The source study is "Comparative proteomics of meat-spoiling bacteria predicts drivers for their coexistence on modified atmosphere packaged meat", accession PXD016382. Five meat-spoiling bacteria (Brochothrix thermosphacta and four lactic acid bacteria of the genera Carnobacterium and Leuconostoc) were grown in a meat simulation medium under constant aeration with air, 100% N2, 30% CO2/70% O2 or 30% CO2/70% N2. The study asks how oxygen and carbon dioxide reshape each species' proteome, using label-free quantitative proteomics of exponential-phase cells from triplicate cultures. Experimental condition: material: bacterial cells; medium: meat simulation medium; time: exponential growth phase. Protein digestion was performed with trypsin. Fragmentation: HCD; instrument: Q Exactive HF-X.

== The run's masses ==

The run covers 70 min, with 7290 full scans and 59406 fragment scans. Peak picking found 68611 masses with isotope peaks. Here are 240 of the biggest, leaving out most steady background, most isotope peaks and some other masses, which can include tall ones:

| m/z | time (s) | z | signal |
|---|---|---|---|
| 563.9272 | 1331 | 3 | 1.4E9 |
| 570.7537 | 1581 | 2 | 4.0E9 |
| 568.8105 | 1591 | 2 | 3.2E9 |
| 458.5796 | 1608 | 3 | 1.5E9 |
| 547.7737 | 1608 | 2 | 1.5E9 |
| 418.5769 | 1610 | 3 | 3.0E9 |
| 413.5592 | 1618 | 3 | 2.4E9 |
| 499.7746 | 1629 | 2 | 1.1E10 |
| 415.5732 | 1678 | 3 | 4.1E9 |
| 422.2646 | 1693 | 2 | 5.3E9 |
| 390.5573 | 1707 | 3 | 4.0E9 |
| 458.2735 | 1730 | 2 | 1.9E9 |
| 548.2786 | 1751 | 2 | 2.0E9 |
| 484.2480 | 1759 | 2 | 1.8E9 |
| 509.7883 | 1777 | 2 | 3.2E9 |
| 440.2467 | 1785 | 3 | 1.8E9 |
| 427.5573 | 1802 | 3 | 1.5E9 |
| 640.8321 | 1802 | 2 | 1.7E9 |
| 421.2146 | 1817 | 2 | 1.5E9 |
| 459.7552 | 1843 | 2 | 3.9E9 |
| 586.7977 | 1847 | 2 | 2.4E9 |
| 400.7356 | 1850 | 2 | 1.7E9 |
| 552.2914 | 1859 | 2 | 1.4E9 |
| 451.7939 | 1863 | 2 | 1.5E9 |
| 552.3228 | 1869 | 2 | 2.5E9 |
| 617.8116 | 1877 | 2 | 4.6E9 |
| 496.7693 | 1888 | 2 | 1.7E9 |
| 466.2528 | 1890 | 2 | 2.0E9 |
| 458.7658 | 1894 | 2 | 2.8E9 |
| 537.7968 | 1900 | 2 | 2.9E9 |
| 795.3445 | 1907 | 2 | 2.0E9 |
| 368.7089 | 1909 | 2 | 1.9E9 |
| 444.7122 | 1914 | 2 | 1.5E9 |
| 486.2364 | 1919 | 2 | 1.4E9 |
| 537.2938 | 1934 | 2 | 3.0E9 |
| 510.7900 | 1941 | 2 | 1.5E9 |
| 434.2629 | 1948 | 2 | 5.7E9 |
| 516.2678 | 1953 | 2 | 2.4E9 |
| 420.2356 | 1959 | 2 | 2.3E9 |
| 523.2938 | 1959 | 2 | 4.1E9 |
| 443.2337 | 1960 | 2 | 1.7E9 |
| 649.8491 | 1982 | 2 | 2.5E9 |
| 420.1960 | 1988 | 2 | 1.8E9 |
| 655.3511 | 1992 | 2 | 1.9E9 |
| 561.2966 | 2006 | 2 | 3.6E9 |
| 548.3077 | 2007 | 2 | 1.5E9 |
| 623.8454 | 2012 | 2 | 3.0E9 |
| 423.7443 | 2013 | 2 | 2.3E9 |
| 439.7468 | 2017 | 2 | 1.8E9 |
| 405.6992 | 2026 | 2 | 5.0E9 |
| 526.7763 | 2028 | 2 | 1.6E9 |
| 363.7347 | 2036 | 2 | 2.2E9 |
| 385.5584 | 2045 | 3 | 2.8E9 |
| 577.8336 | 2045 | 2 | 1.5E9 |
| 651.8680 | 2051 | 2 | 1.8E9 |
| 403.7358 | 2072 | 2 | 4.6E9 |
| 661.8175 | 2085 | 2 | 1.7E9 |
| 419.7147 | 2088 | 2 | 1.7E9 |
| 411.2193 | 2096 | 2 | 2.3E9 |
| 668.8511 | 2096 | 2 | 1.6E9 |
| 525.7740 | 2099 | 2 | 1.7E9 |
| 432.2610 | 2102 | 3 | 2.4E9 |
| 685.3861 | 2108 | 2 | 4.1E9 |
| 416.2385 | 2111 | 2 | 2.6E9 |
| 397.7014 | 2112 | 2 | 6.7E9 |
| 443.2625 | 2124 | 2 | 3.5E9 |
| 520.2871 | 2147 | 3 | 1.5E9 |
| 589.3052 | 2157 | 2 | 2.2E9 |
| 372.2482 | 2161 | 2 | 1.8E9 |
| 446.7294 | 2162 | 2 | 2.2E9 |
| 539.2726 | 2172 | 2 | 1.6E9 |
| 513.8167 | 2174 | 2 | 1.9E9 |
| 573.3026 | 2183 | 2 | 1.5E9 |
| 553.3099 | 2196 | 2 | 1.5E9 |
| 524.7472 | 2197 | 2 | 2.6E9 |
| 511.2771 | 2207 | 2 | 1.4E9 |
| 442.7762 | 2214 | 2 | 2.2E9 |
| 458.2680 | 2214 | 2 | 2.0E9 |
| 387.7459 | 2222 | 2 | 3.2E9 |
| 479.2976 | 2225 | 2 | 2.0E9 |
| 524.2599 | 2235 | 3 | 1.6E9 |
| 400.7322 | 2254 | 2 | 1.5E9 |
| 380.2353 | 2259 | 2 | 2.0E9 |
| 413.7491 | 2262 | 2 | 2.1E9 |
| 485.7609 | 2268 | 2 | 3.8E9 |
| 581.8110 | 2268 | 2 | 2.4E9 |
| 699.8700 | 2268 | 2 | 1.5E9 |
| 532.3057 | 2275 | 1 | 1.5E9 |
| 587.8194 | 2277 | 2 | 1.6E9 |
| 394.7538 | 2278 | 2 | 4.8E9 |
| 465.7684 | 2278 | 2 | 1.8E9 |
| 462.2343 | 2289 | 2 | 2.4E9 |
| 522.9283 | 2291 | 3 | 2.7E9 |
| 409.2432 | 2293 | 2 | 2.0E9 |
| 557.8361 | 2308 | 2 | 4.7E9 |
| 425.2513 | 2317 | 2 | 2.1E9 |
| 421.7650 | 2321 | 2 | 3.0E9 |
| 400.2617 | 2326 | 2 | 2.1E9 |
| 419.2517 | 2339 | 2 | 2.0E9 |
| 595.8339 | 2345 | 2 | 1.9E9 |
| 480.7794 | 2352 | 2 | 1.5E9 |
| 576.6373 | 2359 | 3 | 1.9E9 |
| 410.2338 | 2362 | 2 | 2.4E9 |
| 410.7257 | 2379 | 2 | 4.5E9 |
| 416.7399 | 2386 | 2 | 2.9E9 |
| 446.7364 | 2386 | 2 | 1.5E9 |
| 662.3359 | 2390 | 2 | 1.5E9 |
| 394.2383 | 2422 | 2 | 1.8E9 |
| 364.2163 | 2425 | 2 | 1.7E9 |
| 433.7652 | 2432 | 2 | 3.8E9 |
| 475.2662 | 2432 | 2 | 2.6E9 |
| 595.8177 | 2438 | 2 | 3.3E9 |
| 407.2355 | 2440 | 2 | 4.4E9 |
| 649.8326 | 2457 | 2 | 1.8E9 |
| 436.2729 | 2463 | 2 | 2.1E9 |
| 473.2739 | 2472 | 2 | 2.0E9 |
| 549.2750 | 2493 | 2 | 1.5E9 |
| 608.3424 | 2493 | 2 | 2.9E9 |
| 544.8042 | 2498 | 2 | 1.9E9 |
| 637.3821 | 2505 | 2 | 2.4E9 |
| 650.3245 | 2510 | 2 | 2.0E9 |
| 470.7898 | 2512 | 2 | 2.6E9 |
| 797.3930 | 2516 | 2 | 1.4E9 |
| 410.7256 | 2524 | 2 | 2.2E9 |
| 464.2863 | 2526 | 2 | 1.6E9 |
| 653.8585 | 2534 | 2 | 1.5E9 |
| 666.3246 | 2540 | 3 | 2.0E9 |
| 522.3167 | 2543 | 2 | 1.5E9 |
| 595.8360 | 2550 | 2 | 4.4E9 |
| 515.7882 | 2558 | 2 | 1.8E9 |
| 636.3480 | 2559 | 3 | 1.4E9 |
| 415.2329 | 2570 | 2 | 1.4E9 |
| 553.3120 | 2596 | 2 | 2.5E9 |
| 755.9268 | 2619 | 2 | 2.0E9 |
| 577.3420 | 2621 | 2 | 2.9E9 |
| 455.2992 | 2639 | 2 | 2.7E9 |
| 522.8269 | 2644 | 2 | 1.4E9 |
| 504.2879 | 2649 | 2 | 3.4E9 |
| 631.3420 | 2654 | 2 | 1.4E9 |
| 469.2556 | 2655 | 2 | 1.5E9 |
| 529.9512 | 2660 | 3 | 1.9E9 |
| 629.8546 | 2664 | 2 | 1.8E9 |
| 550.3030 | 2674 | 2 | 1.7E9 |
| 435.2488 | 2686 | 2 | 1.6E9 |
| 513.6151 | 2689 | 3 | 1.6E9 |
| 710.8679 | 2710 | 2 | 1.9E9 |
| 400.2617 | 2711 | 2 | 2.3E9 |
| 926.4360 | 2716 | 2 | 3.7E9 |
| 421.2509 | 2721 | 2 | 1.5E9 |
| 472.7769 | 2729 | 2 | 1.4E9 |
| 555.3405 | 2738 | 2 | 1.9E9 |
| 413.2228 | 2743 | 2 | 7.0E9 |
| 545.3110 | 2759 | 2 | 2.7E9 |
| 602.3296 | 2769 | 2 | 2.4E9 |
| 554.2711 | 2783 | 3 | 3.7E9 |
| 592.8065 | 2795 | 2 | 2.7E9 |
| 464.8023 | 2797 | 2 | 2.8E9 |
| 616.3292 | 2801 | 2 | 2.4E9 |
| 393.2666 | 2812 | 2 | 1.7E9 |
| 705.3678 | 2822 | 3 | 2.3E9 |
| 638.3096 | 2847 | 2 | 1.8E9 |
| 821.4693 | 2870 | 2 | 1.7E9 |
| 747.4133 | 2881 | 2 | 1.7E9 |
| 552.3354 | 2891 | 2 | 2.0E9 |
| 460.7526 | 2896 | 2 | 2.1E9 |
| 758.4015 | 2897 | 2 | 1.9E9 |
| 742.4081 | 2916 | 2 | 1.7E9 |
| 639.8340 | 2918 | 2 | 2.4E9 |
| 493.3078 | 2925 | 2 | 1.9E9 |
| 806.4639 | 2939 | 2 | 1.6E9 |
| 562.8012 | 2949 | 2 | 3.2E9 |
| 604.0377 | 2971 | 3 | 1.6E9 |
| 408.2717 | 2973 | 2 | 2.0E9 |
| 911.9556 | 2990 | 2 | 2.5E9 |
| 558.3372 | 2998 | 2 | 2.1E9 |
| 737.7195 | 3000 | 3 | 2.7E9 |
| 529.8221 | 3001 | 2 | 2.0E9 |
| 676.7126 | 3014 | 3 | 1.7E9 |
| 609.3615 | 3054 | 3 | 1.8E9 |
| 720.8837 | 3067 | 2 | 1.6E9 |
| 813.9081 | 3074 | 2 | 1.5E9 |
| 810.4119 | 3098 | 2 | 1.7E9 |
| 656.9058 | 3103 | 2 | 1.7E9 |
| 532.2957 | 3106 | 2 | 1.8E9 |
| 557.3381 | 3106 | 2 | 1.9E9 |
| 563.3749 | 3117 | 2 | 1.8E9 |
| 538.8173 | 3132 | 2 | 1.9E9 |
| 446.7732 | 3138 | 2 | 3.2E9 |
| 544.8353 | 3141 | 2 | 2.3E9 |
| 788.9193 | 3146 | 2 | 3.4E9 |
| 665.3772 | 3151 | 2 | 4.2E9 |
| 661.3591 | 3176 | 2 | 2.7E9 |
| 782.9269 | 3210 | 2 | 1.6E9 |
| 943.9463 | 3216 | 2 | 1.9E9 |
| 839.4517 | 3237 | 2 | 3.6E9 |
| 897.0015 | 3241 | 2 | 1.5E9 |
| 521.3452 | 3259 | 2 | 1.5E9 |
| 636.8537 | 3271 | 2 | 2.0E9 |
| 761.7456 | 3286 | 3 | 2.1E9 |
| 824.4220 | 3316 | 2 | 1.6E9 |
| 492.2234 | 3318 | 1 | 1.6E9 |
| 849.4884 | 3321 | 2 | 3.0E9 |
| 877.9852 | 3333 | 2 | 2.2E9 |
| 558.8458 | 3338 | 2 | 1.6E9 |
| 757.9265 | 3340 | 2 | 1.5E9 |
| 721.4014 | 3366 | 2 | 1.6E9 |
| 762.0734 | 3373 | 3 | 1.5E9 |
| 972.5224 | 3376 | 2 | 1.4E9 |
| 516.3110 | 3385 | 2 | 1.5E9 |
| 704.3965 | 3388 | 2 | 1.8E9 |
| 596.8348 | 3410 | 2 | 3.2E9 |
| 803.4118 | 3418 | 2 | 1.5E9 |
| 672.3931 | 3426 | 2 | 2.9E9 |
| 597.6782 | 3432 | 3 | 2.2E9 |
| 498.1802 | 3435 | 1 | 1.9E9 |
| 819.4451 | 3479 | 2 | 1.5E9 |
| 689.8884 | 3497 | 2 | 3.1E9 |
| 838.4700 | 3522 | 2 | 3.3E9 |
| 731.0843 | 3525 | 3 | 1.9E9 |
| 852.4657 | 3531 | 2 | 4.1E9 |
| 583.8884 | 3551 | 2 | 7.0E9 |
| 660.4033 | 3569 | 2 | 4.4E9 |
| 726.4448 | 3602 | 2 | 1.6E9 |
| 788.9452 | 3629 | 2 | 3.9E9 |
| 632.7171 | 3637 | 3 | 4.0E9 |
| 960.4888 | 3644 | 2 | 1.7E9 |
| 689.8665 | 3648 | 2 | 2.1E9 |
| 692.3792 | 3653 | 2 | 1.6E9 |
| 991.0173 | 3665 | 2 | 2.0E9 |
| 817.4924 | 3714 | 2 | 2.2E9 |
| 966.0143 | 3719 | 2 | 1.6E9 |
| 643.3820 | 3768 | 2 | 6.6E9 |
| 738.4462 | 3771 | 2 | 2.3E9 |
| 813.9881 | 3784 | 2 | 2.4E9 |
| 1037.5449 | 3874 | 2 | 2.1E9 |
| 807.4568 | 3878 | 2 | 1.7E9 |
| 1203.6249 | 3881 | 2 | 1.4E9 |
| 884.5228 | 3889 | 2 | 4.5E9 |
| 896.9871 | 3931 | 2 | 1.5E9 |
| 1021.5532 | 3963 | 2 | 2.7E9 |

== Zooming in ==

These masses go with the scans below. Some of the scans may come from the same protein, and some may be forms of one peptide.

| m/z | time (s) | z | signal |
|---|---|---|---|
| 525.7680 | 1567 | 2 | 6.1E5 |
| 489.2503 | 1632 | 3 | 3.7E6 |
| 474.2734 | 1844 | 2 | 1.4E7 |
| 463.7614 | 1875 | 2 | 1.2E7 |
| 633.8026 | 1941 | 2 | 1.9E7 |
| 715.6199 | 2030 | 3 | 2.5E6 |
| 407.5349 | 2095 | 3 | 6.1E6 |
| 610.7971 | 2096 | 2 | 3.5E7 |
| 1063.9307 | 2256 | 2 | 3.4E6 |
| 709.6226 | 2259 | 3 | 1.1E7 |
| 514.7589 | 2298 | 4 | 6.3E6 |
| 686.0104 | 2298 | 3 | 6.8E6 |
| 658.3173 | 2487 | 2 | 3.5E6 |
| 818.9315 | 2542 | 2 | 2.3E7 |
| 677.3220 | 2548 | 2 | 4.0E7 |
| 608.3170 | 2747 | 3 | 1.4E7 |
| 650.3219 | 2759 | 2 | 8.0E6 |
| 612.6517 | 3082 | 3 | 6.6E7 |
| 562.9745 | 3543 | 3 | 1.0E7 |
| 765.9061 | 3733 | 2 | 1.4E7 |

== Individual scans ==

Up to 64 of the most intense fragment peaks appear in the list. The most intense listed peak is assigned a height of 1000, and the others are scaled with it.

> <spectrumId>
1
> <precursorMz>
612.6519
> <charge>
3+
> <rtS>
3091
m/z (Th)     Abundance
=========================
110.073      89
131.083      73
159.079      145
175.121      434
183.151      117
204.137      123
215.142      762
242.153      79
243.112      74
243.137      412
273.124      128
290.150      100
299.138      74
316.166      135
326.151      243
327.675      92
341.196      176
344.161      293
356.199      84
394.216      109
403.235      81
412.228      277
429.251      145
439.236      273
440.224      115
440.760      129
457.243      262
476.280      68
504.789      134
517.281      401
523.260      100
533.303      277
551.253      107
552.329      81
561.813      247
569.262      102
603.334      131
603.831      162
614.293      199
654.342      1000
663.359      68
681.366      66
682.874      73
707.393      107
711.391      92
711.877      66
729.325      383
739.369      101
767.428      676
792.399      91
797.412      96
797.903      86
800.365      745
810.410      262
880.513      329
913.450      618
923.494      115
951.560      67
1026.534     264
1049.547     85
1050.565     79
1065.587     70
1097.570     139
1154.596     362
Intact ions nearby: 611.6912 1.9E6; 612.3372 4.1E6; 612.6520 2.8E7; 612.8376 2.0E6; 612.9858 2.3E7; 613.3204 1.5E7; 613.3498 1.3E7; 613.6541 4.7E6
Ions assigned: imm(H) 110.073; y2 204.137; a2 215.142; internal IGA 242.153; b2 243.137; y6-NH3(2+) 299.138; y3 341.196; b6-H2O 551.253; b6 569.262; y6 614.293; y14(2+) 682.874; y7 729.325; b8 739.369; b9-H2O 792.399; y17(2+) 797.412; y8 800.365; b9 810.410; y9 913.450; b10 923.494; y10 1026.534; y11 1097.570; y12 1154.596
Interpretation: IEGDGPIGAIIADSDAHGK
Estimated probability: 0.99

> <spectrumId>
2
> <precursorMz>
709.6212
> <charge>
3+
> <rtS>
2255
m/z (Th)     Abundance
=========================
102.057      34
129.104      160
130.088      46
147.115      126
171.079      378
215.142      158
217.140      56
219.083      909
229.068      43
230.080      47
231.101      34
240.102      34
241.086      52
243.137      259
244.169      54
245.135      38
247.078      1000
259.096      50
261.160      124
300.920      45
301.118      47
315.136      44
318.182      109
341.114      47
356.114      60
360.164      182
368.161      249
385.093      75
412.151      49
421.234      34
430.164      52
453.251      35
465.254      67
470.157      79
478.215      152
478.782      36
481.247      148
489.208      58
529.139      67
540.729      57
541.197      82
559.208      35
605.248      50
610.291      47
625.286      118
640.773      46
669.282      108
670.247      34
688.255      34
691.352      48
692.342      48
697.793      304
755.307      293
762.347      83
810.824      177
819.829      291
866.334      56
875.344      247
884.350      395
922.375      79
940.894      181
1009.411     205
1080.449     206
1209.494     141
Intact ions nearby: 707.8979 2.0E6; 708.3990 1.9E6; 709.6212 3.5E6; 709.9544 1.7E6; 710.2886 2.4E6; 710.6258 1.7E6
Ions assigned: imm(E) 102.057; y1-H2O 129.104; y1-NH3 130.088; y1 147.115; internal IE-CO 215.142; internal MI-CO 217.140; a2 219.083; b2-H2O 229.068; internal DGG 230.080; internal EE-CO 231.101; internal EE-H2O 241.086; internal IE 243.137; internal MI 245.135; b2 247.078; internal EE 259.096; y2 261.160; internal DGGA 301.118; internal GGAE 315.136; y3 318.182; b3 360.164; y4 478.215; b4 489.208; y9(2+) 540.729; y10(2+) 605.248; y5 625.286; y11(2+) 640.773; y12(2+) 669.282; y13(2+) 697.793; y14(2+) 755.307; y6 762.347; y15-H2O(2+) 810.824; y15(2+) 819.829; y16-H2O(2+) 875.344; y16(2+) 884.350; y7 922.375; y17(2+) 940.894; y8 1009.411; y9 1080.449; y10 1209.494
Interpretation: DMIEEDGGAEASC(+57.02)HFC(+57.02)GNK
Estimated probability: 0.99

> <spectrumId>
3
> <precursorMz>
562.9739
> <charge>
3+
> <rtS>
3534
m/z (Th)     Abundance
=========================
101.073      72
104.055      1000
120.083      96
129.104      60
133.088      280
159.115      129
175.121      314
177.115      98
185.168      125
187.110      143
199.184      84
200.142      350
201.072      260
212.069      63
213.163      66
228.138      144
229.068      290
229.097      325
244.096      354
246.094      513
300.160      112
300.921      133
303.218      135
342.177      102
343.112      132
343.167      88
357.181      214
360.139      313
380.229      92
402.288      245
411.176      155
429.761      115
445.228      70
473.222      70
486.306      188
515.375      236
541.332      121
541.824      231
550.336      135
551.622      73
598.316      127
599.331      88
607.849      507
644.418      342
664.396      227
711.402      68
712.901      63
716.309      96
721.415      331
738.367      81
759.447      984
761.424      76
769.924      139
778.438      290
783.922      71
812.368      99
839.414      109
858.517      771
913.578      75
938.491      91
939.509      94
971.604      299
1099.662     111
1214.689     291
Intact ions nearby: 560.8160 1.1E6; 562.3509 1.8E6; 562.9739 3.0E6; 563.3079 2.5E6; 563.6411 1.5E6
Ions assigned: imm(Q) 101.073; imm(M) 104.055; y1 175.121; internal LV-CO 185.168; internal NI-CO 200.142; internal LV 213.163; internal NI 228.138; b2-NH3 229.068; internal NN 229.097; internal DQ 244.096; b2 246.094; y2 303.218; b3-NH3 343.112; internal NID 343.167; internal IDQ 357.181; b3 360.139; y6(2+) 380.229; y3 402.288; y7(2+) 429.761; a4 445.228; b4 473.222; y8(2+) 486.306; y4 515.375; y9-H2O(2+) 541.332; y9-NH3(2+) 541.824; y9(2+) 550.336; y10-NH3(2+) 599.331; y10(2+) 607.849; y5 644.418; y11(2+) 664.396; y12-NH3(2+) 712.901; b6 716.309; y12(2+) 721.415; y6 759.447; y13-NH3(2+) 769.924; y13(2+) 778.438; b7-NH3 812.368; y7 858.517; y8 971.604; y9 1099.662; y10 1214.689
Interpretation: MNNIDQLVDEIVKR
Estimated probability: 0.99

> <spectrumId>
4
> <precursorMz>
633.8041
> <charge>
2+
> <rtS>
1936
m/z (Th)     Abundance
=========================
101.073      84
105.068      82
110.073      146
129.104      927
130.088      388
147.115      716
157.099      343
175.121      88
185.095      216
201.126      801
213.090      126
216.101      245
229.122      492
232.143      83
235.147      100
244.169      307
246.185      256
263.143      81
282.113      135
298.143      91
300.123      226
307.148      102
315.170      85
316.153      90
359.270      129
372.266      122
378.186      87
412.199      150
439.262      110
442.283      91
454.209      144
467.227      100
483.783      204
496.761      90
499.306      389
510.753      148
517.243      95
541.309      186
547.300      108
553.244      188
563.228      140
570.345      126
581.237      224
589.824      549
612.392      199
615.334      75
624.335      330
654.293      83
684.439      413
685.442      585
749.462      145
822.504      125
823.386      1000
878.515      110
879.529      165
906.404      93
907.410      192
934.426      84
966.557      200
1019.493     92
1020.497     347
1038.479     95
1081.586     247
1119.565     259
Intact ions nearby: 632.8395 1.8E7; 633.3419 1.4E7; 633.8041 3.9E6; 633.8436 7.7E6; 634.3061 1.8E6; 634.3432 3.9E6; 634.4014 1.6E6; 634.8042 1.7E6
Ions assigned: imm(Q) 101.073; y1-H2O 129.104; y1-NH3 130.088; y1 147.115; a2 201.126; b2 229.122; b3-H2O 298.143; y2 307.148; b3 316.153; y3 378.186; y7(2+) 412.199; y7 823.386; y8-NH3 934.426; y9 1038.479
Interpretation: DLSQPGQYAC(+57.02)K
Estimated probability: 0.99
Likely co-fragmented peptide: ATTNEHLGPIGR, charge 2, m/z 633.34; its peaks: y1 175.121; y2 232.143; y4 442.283; y5 499.306; y6 612.392; b6 654.293

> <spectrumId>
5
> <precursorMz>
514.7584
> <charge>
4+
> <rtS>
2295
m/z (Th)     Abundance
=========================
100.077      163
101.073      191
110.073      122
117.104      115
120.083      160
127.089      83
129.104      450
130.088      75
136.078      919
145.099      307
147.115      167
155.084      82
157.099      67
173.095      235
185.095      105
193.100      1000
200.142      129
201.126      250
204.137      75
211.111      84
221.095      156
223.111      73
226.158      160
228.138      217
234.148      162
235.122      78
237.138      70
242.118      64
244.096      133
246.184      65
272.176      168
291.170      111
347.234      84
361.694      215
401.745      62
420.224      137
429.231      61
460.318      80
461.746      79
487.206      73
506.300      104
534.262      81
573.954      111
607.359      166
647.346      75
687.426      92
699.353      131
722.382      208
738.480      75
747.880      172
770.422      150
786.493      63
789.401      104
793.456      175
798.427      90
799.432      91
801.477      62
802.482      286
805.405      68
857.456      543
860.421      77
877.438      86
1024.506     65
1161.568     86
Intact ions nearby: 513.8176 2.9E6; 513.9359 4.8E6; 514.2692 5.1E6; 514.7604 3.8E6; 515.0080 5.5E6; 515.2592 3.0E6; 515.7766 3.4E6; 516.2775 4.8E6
Ions assigned: imm(Q) 101.073; imm(H) 110.073; imm(F) 120.083; y1-H2O 129.104; y1-NH3 130.088; imm(Y) 136.078; y1 147.115; a2 193.100; y2 204.137; b2 221.095; y3 291.170; y5 534.262; y6 647.346; y12(2+) 699.353; y13(2+) 747.880; y15-NH3(2+) 860.421; y8 877.438; y9 1024.506; y10 1161.568
Interpretation: GYVQNPHVHFTELNESGK
Estimated probability: 0.99
Likely co-fragmented peptide: ATSYM(+15.99)ILSK, charge 2, m/z 515.28; its peaks: b2 173.095; y2 234.148; y3 347.234; y4 460.318; y5 607.359; y6 770.422; y7 857.456

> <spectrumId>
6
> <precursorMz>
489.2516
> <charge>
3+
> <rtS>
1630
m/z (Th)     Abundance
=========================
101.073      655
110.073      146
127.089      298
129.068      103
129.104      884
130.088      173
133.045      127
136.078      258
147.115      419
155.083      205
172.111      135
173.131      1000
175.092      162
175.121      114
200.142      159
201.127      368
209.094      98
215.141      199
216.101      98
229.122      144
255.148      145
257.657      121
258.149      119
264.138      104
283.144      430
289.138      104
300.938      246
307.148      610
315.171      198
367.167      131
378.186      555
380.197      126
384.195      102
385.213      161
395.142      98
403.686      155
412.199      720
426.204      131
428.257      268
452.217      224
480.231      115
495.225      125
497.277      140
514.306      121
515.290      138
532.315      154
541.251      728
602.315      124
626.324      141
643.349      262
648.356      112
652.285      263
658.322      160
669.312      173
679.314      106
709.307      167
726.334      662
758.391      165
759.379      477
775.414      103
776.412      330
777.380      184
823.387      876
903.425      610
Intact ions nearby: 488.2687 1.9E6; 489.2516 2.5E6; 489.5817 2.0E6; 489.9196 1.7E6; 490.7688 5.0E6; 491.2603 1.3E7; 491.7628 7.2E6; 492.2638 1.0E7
Compared with scan 4, this peptide measures about 199.14 Da heavier. Recurring here: scan 4's y1, y2, y3, y7 and y7(2+). Moved by the same mass: scan 4's b2 to 428.257 (b4 here), b3 to 515.290 (b5 here).
Ions assigned: imm(Q) 101.073; internal PG-CO 127.089; y1-H2O 129.104; y1-NH3 130.088; imm(C(cam)) 133.045; imm(Y) 136.078; y1 147.115; internal PG 155.083; internal LS-CO 173.131; b2 200.142; internal LS 201.127; internal SQ 216.101; internal DL 229.122; b5(2+) 258.149; internal QPG 283.144; y2-H2O 289.138; y2 307.148; b3 315.171; y3 378.186; internal YAC(+57.02) 395.142; y7-NH3(2+) 403.686; y7(2+) 412.199; b4 428.257; b5-H2O 497.277; b5 515.290; y4 541.251; b6-NH3 626.324; b6 643.349; y5-NH3 652.285; y5 669.312; y6-NH3 709.307; y6 726.334; y7 823.387
Interpretation: AKDLSQPGQYAC(+57.02)K
Estimated probability: 0.90

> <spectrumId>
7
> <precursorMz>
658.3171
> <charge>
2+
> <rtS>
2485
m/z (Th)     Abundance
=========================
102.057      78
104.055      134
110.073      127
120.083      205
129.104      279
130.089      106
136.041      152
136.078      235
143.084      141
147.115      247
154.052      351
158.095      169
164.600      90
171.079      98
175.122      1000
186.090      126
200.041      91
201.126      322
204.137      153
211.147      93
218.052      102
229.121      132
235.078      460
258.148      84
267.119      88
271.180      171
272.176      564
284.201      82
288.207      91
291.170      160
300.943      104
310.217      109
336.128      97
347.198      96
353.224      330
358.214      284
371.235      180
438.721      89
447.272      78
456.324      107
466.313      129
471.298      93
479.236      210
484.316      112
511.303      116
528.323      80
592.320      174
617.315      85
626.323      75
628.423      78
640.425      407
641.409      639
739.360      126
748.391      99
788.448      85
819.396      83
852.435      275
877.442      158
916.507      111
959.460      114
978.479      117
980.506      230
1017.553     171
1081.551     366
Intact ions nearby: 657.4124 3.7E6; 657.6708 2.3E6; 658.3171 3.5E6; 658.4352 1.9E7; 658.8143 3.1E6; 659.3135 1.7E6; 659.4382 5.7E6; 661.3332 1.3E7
Ions assigned: imm(M) 104.055; y1-H2O 129.104; y1-NH3 130.089; y1 147.115; b2-CH4SO 171.079; y2 204.137; b2 235.078; y3 291.170; b3 336.128; y5 479.236; y6 592.320; y7 739.360; y8-CH4SO 788.448; b8-H2O 819.396; y8 852.435; y10-CH4SO 916.507; y10 980.506; y11-CH4SO 1017.553; y11 1081.551
Interpretation: SM(+15.99)TGALM(+15.99)LGMSGK
Estimated probability: 0.99

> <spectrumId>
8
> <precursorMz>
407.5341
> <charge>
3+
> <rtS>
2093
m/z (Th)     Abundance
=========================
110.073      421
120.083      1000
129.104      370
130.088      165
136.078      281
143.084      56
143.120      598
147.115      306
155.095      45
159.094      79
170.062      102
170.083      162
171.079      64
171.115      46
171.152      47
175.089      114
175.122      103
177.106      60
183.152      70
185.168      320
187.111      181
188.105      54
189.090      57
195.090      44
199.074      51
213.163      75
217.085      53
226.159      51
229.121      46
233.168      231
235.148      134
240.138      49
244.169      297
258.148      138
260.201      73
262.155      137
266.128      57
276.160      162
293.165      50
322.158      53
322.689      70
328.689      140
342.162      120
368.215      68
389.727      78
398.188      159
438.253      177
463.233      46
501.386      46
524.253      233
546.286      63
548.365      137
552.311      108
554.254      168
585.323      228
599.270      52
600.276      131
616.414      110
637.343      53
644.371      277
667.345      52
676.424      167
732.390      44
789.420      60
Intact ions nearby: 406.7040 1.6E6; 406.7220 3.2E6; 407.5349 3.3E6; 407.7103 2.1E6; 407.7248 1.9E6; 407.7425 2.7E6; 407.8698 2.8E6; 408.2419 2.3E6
Ions assigned: imm(H) 110.073; imm(F) 120.083; y1-H2O 129.104; y1-NH3 130.088; y1 147.115; a2 188.105; b2-NH3 199.074; y2-H2O 226.159; y2 244.169; y5(2+) 293.165; internal FGH 342.162; y4 438.253; y5 585.323; y6 732.390; y7 789.420
Interpretation: NTDTGFFGHPK
Estimated probability: 0.99

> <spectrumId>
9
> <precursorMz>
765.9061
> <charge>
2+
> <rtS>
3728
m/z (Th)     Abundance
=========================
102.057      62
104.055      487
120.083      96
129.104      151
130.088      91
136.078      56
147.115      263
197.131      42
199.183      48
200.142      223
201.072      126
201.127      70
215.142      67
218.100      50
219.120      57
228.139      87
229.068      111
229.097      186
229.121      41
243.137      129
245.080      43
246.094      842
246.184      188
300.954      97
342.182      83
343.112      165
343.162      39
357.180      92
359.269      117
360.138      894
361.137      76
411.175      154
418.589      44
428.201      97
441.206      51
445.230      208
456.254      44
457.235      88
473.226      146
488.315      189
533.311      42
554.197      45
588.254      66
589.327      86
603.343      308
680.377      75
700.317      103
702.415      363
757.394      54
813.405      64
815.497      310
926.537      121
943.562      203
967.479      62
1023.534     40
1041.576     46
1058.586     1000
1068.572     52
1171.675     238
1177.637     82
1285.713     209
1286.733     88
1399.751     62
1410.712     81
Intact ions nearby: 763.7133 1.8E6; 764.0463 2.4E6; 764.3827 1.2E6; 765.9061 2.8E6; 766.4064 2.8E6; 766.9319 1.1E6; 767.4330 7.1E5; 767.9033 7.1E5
Compared with scan 3, the neutral mass is about 156.10 Da lighter. Recurring here: scan 3's b2, b3 and b4. Shifted by that mass: that scan's y2 to 147.115 (y1 here), y3 to 246.184 (y2 here), y4 to 359.269 (y3 here), y5 to 488.315 (y4 here), y6 to 603.343 (y5 here).
Ions assigned: imm(E) 102.057; imm(M) 104.055; y1-H2O 129.104; y1-NH3 130.088; y1 147.115; internal NI-CO 200.142; internal ID-CO 201.127; internal EI-CO 215.142; a2 218.100; internal NI 228.139; b2-NH3 229.068; internal NN 229.097; internal ID 229.121; internal EI 243.137; internal DE 245.080; b2 246.094; y2 246.184; internal NNI 342.182; b3-NH3 343.112; internal IDQ 357.180; y3 359.269; b3 360.138; a4 445.230; internal DQLV 456.254; internal LVDE 457.235; b4 473.226; y4 488.315; b5 588.254; y5 603.343; y6 702.415; parent-NH3(2+) 757.394; y7 815.497; y8-NH3 926.537; y8 943.562; y9 1058.586; y10 1171.675; y11 1285.713; y12 1399.751
Interpretation: MNNIDQLVDEIVK
Estimated probability: 0.99

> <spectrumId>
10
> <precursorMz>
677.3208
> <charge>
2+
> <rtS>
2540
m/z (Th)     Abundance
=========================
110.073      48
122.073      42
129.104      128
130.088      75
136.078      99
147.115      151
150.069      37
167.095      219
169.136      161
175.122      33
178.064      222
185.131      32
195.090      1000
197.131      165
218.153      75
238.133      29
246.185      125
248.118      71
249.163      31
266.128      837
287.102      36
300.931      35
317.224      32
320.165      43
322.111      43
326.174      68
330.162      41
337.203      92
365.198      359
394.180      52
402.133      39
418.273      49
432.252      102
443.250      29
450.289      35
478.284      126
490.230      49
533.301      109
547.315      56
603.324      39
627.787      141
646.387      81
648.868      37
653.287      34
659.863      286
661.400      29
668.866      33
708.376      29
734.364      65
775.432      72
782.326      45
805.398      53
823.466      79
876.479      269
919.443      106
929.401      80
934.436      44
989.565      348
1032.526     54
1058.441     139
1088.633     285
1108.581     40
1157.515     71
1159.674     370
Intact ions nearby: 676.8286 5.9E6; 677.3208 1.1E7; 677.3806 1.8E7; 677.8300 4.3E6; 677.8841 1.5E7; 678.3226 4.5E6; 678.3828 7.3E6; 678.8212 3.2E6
Ions assigned: y1-H2O 129.104; y1-NH3 130.088; y1 147.115; a2 169.136; b2 197.131; y3 394.180; y10(2+) 627.787; y5 653.287; y6 782.326; y7 929.401; y8 1058.441; y9 1157.515
Interpretation: VPVEFEC(+57.02)VC(+57.02)SK
Estimated probability: 0.90
Likely co-fragmented peptide: GHAVITELTGEVK, charge 2, m/z 677.38; its peaks: b2 195.090; y2 246.185; b3 266.128; b4 365.198; y4 432.252; b5 478.284; y5 533.301; y6 646.387; b7 708.376; y7 775.432; y8 876.479; y9 989.565; y10 1088.633; b11 1108.581; y11 1159.674

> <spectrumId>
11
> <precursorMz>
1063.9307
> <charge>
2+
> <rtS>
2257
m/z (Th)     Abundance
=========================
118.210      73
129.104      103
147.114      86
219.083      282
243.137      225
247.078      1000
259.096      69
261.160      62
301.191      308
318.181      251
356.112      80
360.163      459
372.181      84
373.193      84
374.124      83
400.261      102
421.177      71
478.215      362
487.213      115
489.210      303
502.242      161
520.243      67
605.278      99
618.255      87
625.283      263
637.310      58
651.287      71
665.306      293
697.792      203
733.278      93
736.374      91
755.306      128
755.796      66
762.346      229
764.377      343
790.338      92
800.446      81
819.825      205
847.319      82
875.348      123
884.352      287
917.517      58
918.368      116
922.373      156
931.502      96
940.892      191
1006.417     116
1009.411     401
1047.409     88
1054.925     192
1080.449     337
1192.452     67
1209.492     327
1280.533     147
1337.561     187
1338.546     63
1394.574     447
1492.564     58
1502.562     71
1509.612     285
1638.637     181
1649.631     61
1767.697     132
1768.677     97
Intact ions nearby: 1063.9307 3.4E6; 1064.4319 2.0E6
Same neutral mass as scan 2, at another charge and at about the same time. Recurring here: that scan's y8, y9, y10, y13(2+), y14(2+), y15(2+), y16(2+) and y17(2+).
Ions assigned: y1-H2O 129.104; y1 147.114; a2 219.083; internal IE 243.137; b2 247.078; internal EE 259.096; y2 261.160; y3 318.181; internal EED-H2O 356.112; b3 360.163; internal IEE 372.181; internal EED 374.124; y4 478.215; internal IEED 487.213; b4 489.210; b5 618.255; y5 625.283; y13(2+) 697.792; b6 733.278; y14(2+) 755.306; y6 762.346; y15(2+) 819.825; b8 847.319; y16-H2O(2+) 875.348; y16(2+) 884.352; b9 918.368; y7 922.373; y17(2+) 940.892; y18(2+) 1006.417; y8 1009.411; b10 1047.409; parent-H2O(2+) 1054.925; y9 1080.449; y10-NH3 1192.452; y10 1209.492; y11 1280.533; y12 1337.561; y13 1394.574; y14-NH3 1492.564; b14 1502.562; y14 1509.612; y15 1638.637; b15 1649.631; y16 1767.697
Interpretation: DMIEEDGGAEASC(+57.02)HFC(+57.02)GNK
Estimated probability: 0.99

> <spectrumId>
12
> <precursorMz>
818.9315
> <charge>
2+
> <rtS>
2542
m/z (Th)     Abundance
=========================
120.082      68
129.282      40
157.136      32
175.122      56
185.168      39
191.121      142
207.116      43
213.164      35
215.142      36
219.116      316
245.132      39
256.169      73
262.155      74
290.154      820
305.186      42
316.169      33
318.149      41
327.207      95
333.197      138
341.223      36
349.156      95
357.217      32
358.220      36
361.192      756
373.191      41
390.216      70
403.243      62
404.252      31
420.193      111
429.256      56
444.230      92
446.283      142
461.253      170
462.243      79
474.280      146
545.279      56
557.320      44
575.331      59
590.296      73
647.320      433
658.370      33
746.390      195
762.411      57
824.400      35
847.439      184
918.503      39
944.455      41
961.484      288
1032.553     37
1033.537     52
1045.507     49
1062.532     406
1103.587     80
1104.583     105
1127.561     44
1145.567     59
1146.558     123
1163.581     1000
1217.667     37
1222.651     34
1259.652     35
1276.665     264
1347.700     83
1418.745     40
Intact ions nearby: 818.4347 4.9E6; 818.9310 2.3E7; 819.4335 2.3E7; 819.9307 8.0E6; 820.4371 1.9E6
Ions assigned: imm(F) 120.082; y1 175.122; a2 191.121; internal IT 215.142; b2 219.116; internal AAI 256.169; y2 262.155; b3 290.154; a4 333.197; internal AAIT 357.217; b4 361.192; y3-NH3 373.191; y3 390.216; y4-NH3 444.230; a5 446.283; y4 461.253; b5 474.280; b6-H2O 557.320; b6 575.331; y5 590.296; y6 647.320; b7-H2O 658.370; y7 746.390; y8 847.439; y9-NH3 944.455; y9 961.484; y10-NH3 1045.507; y10 1062.532; y11-H2O 1145.567; y11-NH3 1146.558; y11 1163.581; y12 1276.665; y13 1347.700; y14 1418.745
Interpretation: AFAAITTNTVGEAQSR
Estimated probability: 0.99
Likely co-fragmented peptide: AYNAIANGVGETAVSAK, charge 2, m/z 818.43; its peaks: y3 305.186; b3 349.156; b4 420.193; y8 762.411; y10 918.503; y11 1032.553; y12 1103.587

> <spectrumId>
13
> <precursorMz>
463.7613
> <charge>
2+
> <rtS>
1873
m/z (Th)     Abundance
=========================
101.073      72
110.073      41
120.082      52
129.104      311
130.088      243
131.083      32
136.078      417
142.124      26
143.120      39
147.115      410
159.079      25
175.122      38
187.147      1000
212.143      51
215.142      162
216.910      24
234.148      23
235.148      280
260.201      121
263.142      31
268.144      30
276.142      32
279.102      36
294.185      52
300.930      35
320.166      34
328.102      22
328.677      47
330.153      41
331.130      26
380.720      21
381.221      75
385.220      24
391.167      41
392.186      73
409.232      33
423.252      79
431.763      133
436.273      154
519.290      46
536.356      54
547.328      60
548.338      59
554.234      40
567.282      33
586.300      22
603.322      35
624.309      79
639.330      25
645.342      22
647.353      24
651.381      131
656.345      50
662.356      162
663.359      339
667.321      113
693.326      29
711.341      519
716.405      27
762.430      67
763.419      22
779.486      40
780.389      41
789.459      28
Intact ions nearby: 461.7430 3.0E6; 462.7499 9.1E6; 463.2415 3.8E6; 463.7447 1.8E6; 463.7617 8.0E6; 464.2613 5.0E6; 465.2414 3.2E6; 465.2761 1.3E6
Ions assigned: y1-H2O 129.104; y1-NH3 130.088; imm(Y) 136.078; y1 147.115; b2-CH4SO 212.143; y2 260.201; b2 276.142; b3 391.167; internal DYL 392.186; parent-CH4SO(2+) 431.763; y4 536.356; b4 554.234; b5-CH4SO 603.322; a5 639.330; y5 651.381; b5 667.321; b6-CH4SO 716.405
Interpretation: M(+15.99)KDYLIK
Estimated probability: 0.99

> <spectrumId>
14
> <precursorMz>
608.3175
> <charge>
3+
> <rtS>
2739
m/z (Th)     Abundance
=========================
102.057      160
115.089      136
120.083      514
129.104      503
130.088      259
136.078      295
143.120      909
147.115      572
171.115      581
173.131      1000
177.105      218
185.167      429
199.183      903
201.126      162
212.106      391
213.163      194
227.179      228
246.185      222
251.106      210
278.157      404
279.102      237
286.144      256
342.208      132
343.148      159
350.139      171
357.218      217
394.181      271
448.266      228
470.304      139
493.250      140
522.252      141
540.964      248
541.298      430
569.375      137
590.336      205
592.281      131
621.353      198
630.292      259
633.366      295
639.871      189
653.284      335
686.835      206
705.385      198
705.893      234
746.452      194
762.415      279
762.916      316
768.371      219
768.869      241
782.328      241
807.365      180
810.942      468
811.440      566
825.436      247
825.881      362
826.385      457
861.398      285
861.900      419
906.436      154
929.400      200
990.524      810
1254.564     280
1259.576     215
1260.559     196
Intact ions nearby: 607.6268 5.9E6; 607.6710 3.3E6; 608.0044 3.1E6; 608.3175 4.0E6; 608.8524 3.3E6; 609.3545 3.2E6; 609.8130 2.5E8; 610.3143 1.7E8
Relative to scan 10, the neutral mass is about 469.30 Da heavier. Recurring here: that scan's y1, y3, y5, y6 and y7.
Ions assigned: imm(E) 102.057; imm(F) 120.083; y1-H2O 129.104; y1-NH3 130.088; y1 147.115; a2 185.167; b2 213.163; b3 342.208; y3 394.181; b4 470.304; y4 493.250; b5 569.375; y5 653.284; y6 782.328; y7 929.400; y10 1254.564
Interpretation: VLEKVPVEFEC(+57.02)VC(+57.02)SK
Estimated probability: 0.99
Likely co-fragmented peptide: VADYITDHVDEDGIMK, charge 3, m/z 607.63; its peaks: b2 171.115; y2 278.157; b3 286.144; y4 448.266; y7 807.365; y8 906.436; y11 1259.576

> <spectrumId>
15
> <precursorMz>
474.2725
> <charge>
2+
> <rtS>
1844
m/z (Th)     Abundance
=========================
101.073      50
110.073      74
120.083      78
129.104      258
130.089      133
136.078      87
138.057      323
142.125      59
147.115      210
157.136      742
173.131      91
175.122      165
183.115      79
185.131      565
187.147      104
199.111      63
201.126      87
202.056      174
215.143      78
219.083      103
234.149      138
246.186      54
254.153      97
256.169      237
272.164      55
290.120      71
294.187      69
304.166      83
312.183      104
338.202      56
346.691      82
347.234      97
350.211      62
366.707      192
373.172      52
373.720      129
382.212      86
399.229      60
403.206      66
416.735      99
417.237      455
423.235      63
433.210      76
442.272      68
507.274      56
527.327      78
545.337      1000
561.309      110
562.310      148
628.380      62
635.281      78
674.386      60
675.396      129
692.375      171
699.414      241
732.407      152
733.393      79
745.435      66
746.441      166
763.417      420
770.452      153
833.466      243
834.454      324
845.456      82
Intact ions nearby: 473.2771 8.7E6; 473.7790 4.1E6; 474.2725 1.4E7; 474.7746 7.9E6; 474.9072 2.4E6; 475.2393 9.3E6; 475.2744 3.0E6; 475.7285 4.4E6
Ions assigned: y1-H2O 129.104; y1-NH3 130.089; y1 147.115; a2 157.136; internal IS-CO 173.131; internal IS-H2O 183.115; b2 185.131; internal TI-CO 187.147; internal PT 199.111; internal IS 201.126; internal TI 215.143; internal AM(+15.99) 219.083; y2 234.149; b3 256.169; internal AAM(+15.99) 290.120; y6(2+) 346.691; y3 347.234; y7-CH4SO(2+) 350.211; y7(2+) 382.212; internal PTIS 399.229; b4 403.206; parent-CH4SO(2+) 442.272; y5-H2O 527.327; y5 545.337; y6-CH4SO 628.380; y6 692.375; y7-CH4SO 699.414; y7 763.417; y8-CH4SO 770.452; y8 834.454
Interpretation: LAAM(+15.99)PTISK
Estimated probability: 0.99

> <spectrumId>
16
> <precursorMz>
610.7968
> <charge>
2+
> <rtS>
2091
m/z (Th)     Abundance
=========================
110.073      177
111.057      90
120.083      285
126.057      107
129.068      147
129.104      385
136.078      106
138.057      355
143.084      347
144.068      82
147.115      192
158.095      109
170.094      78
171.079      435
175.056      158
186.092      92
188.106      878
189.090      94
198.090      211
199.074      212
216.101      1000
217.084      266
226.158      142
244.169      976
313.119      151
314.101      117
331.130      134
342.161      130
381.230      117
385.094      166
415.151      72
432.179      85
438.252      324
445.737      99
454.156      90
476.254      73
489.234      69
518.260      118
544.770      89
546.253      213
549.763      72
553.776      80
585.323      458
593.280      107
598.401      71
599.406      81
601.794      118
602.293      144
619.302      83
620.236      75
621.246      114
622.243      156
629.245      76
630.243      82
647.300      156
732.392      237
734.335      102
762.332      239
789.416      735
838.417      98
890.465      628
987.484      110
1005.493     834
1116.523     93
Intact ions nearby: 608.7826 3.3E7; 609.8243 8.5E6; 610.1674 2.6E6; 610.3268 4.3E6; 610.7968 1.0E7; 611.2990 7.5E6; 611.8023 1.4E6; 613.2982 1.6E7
Same neutral mass as scan 8, in a different charge state and at about the same time. Recurring here: scan 8's y1, y2, y4, y5, y6 and y7.
Ions assigned: imm(H) 110.073; imm(F) 120.083; y1-H2O 129.104; y1 147.115; a2 188.106; internal TD-CO 189.090; b2-H2O 198.090; b2-NH3 199.074; b2 216.101; internal TD 217.084; y2-H2O 226.158; y2 244.169; b3-H2O 313.119; b3-NH3 314.101; b3 331.130; internal FGH 342.161; y3 381.230; b4-NH3 415.151; b4 432.179; y4 438.252; y8(2+) 445.737; internal FFGH 489.234; y10-H2O(2+) 544.770; y10(2+) 553.776; y5 585.323; parent-H2O(2+) 601.794; parent-H2O(2+) iso1 602.293; y6 732.392; y7 789.416; y8 890.465; y9-H2O 987.484; y9 1005.493
Interpretation: NTDTGFFGHPK
Estimated probability: 0.99

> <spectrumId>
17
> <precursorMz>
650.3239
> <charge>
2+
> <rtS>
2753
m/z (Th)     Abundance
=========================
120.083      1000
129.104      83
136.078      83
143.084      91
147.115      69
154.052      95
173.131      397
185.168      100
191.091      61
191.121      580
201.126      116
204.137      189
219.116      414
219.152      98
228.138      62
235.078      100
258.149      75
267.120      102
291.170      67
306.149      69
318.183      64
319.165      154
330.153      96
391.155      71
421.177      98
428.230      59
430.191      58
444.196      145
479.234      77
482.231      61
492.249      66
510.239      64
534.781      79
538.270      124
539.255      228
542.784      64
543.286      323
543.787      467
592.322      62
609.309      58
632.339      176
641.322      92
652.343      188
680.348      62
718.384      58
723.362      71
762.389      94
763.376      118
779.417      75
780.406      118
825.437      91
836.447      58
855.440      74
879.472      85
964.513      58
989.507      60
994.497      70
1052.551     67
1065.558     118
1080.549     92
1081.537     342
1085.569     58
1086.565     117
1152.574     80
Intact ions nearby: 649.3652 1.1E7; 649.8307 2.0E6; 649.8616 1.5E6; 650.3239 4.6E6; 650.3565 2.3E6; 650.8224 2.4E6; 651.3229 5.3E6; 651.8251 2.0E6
Relative to scan 7, this peptide measures about 15.99 Da lighter. Shared peaks include scan 7's b2, y1, y2, y3, y5 and y6. Moved by the same mass: scan 7's y7 to 723.362, y8 to 836.447, y10 to 964.513, y11 to 1065.558.
Ions assigned: y1-H2O 129.104; y1 147.115; y2 204.137; b2 235.078; y3 291.170; y5 479.234; y6 592.322; y7 723.362; y8 836.447; y10 964.513; y11 1065.558
Interpretation: SM(+15.99)TGALMLGMSGK
Estimated probability: 0.90
Likely co-fragmented peptide: FASDVQLGYNGK, charge 2, m/z 649.83; its peaks: b2 219.116; b3 306.149; y3 318.183; b4 421.177; y5 538.270; y7 779.417; y10 1080.549

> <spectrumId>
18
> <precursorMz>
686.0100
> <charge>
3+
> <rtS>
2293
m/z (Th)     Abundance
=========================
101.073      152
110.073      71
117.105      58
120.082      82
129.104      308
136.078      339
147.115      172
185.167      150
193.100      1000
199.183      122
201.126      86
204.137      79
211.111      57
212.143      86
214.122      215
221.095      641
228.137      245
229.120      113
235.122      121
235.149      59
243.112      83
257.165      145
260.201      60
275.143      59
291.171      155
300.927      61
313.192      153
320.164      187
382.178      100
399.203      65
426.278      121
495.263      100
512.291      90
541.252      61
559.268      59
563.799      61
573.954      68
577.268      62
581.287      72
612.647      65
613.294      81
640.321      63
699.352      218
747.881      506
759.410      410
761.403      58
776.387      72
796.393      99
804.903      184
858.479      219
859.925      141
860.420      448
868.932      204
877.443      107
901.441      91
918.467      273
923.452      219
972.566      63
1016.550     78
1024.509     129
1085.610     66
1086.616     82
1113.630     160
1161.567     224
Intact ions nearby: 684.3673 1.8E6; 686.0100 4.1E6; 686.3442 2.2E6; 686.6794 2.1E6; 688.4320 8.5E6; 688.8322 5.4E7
The same neutral mass as scan 5, at another charge and at about the same time. Recurring here: that scan's y1, y2, y3, y8, y9, y10, y12(2+) and y13(2+).
Ions assigned: imm(Q) 101.073; imm(H) 110.073; imm(F) 120.082; y1-H2O 129.104; imm(Y) 136.078; y1 147.115; a2 193.100; y2 204.137; b2 221.095; internal VQ 228.137; internal PH 235.122; internal QN 243.112; y3 291.171; b3 320.164; y10(2+) 581.287; y16(3+) 612.647; y12(2+) 699.352; y13(2+) 747.881; y7 776.387; y14-NH3(2+) 796.393; y14(2+) 804.903; y15-H2O(2+) 859.925; y15-NH3(2+) 860.420; y15(2+) 868.932; y8 877.443; y16(2+) 918.467; y9 1024.509; y10 1161.567
Interpretation: GYVQNPHVHFTELNESGK
Estimated probability: 0.99

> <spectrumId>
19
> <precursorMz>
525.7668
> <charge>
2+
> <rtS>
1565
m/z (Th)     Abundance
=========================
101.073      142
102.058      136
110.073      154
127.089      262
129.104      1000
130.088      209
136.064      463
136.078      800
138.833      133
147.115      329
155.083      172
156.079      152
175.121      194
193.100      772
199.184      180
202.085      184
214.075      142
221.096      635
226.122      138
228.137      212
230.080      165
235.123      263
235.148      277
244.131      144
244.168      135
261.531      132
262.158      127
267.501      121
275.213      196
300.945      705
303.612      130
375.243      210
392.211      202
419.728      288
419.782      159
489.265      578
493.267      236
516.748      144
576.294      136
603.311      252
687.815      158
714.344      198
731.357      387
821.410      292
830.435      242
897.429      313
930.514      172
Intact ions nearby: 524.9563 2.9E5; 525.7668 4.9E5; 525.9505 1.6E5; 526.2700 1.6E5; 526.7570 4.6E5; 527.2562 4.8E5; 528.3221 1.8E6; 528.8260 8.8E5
Ions assigned: imm(Q) 101.073; imm(H) 110.073; imm(Y) 136.078; y1 156.079; a2 193.100; b2 221.096; y3 392.211; y4 489.265; y5 603.311; y6-NH3 714.344; y7 830.435
Interpretation: GYVQNPHVH
Estimated probability: 0.99

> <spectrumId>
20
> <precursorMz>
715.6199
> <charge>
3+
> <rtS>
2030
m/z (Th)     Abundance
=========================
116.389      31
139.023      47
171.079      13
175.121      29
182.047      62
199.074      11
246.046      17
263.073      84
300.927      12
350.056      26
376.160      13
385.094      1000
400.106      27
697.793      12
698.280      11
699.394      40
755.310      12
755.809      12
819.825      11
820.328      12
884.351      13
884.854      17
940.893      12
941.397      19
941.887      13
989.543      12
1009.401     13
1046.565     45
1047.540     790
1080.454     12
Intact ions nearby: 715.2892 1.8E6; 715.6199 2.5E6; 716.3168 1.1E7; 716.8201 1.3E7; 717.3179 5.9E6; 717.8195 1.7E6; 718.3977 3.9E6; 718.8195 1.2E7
Ions assigned: b2-CH4SO 199.074; b2 263.073; b3 376.160; y13(2+) 697.793; y14(2+) 755.310; y14(2+) iso1 755.809; y15(2+) 819.825; y15(2+) iso1 820.328; y16(2+) 884.351; y16(2+) iso1 884.854; y17(2+) 940.893; y17(2+) iso1 941.397; y9 1080.454
Interpretation: DM(+15.99)IEEDGGAEASC(+57.02)HFC(+57.02)GNK selected as M+2
Estimated probability: 0.90

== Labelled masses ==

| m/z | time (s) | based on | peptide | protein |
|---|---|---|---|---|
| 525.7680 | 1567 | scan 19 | GYVQNPHVH | hslO |
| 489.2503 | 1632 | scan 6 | AKDLSQPGQYAC(+57.02)K | Phosphate propanoyltransferase (A0A1D2KHY3) |
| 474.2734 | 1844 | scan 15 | LAAM(+15.99)PTISK | hslO |
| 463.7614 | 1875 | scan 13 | M(+15.99)KDYLIK | hslO |
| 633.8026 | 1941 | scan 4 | DLSQPGQYAC(+57.02)K | Phosphate propanoyltransferase (A0A1D2KHY3) |
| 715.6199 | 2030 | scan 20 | DM(+15.99)IEEDGGAEASC(+57.02)HFC(+57.02)GNK selected as M+2 | hslO |
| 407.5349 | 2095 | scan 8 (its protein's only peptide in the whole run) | NTDTGFFGHPK | dtpT (rests on one peptide) |
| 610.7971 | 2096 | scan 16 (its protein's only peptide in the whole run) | NTDTGFFGHPK | dtpT (rests on one peptide) |
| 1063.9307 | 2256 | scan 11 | DMIEEDGGAEASC(+57.02)HFC(+57.02)GNK | hslO |
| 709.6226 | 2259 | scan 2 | DMIEEDGGAEASC(+57.02)HFC(+57.02)GNK | hslO |
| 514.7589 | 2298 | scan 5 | GYVQNPHVHFTELNESGK | hslO |
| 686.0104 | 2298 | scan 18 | GYVQNPHVHFTELNESGK | hslO |
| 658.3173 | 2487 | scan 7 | SM(+15.99)TGALM(+15.99)LGMSGK | hslO |
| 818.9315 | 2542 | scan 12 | AFAAITTNTVGEAQSR | hslO |
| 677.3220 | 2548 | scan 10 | VPVEFEC(+57.02)VC(+57.02)SK | hslO |
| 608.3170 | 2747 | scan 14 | VLEKVPVEFEC(+57.02)VC(+57.02)SK | hslO |
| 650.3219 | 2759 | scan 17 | SM(+15.99)TGALMLGMSGK | hslO |
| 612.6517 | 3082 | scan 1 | IEGDGPIGAIIADSDAHGK | hslO |
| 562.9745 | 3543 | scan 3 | MNNIDQLVDEIVKR | Phosphate propanoyltransferase (A0A1D2KHY3) |
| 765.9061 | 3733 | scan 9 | MNNIDQLVDEIVK | Phosphate propanoyltransferase (A0A1D2KHY3) |

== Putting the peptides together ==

- Scans 1, 2, 5, 7, 10, 11, 12, 13, 14, 15, 17, 18, 19 and 20: 10 peptides of 33 kDa chaperonin (hslO, A0A1D2KFB8). These scans cover residues 1-7, 17-32, 46-58, 67-85, 88-105, 197-205, 227-241 and 258-276 of its 294 residues.
- Scans 3, 4, 6 and 9: 4 peptides of Phosphate propanoyltransferase (BTBSAS_20037, A0A1D2KHY3). These scans cover residues 1-14 and 51-63 of its 211 residues.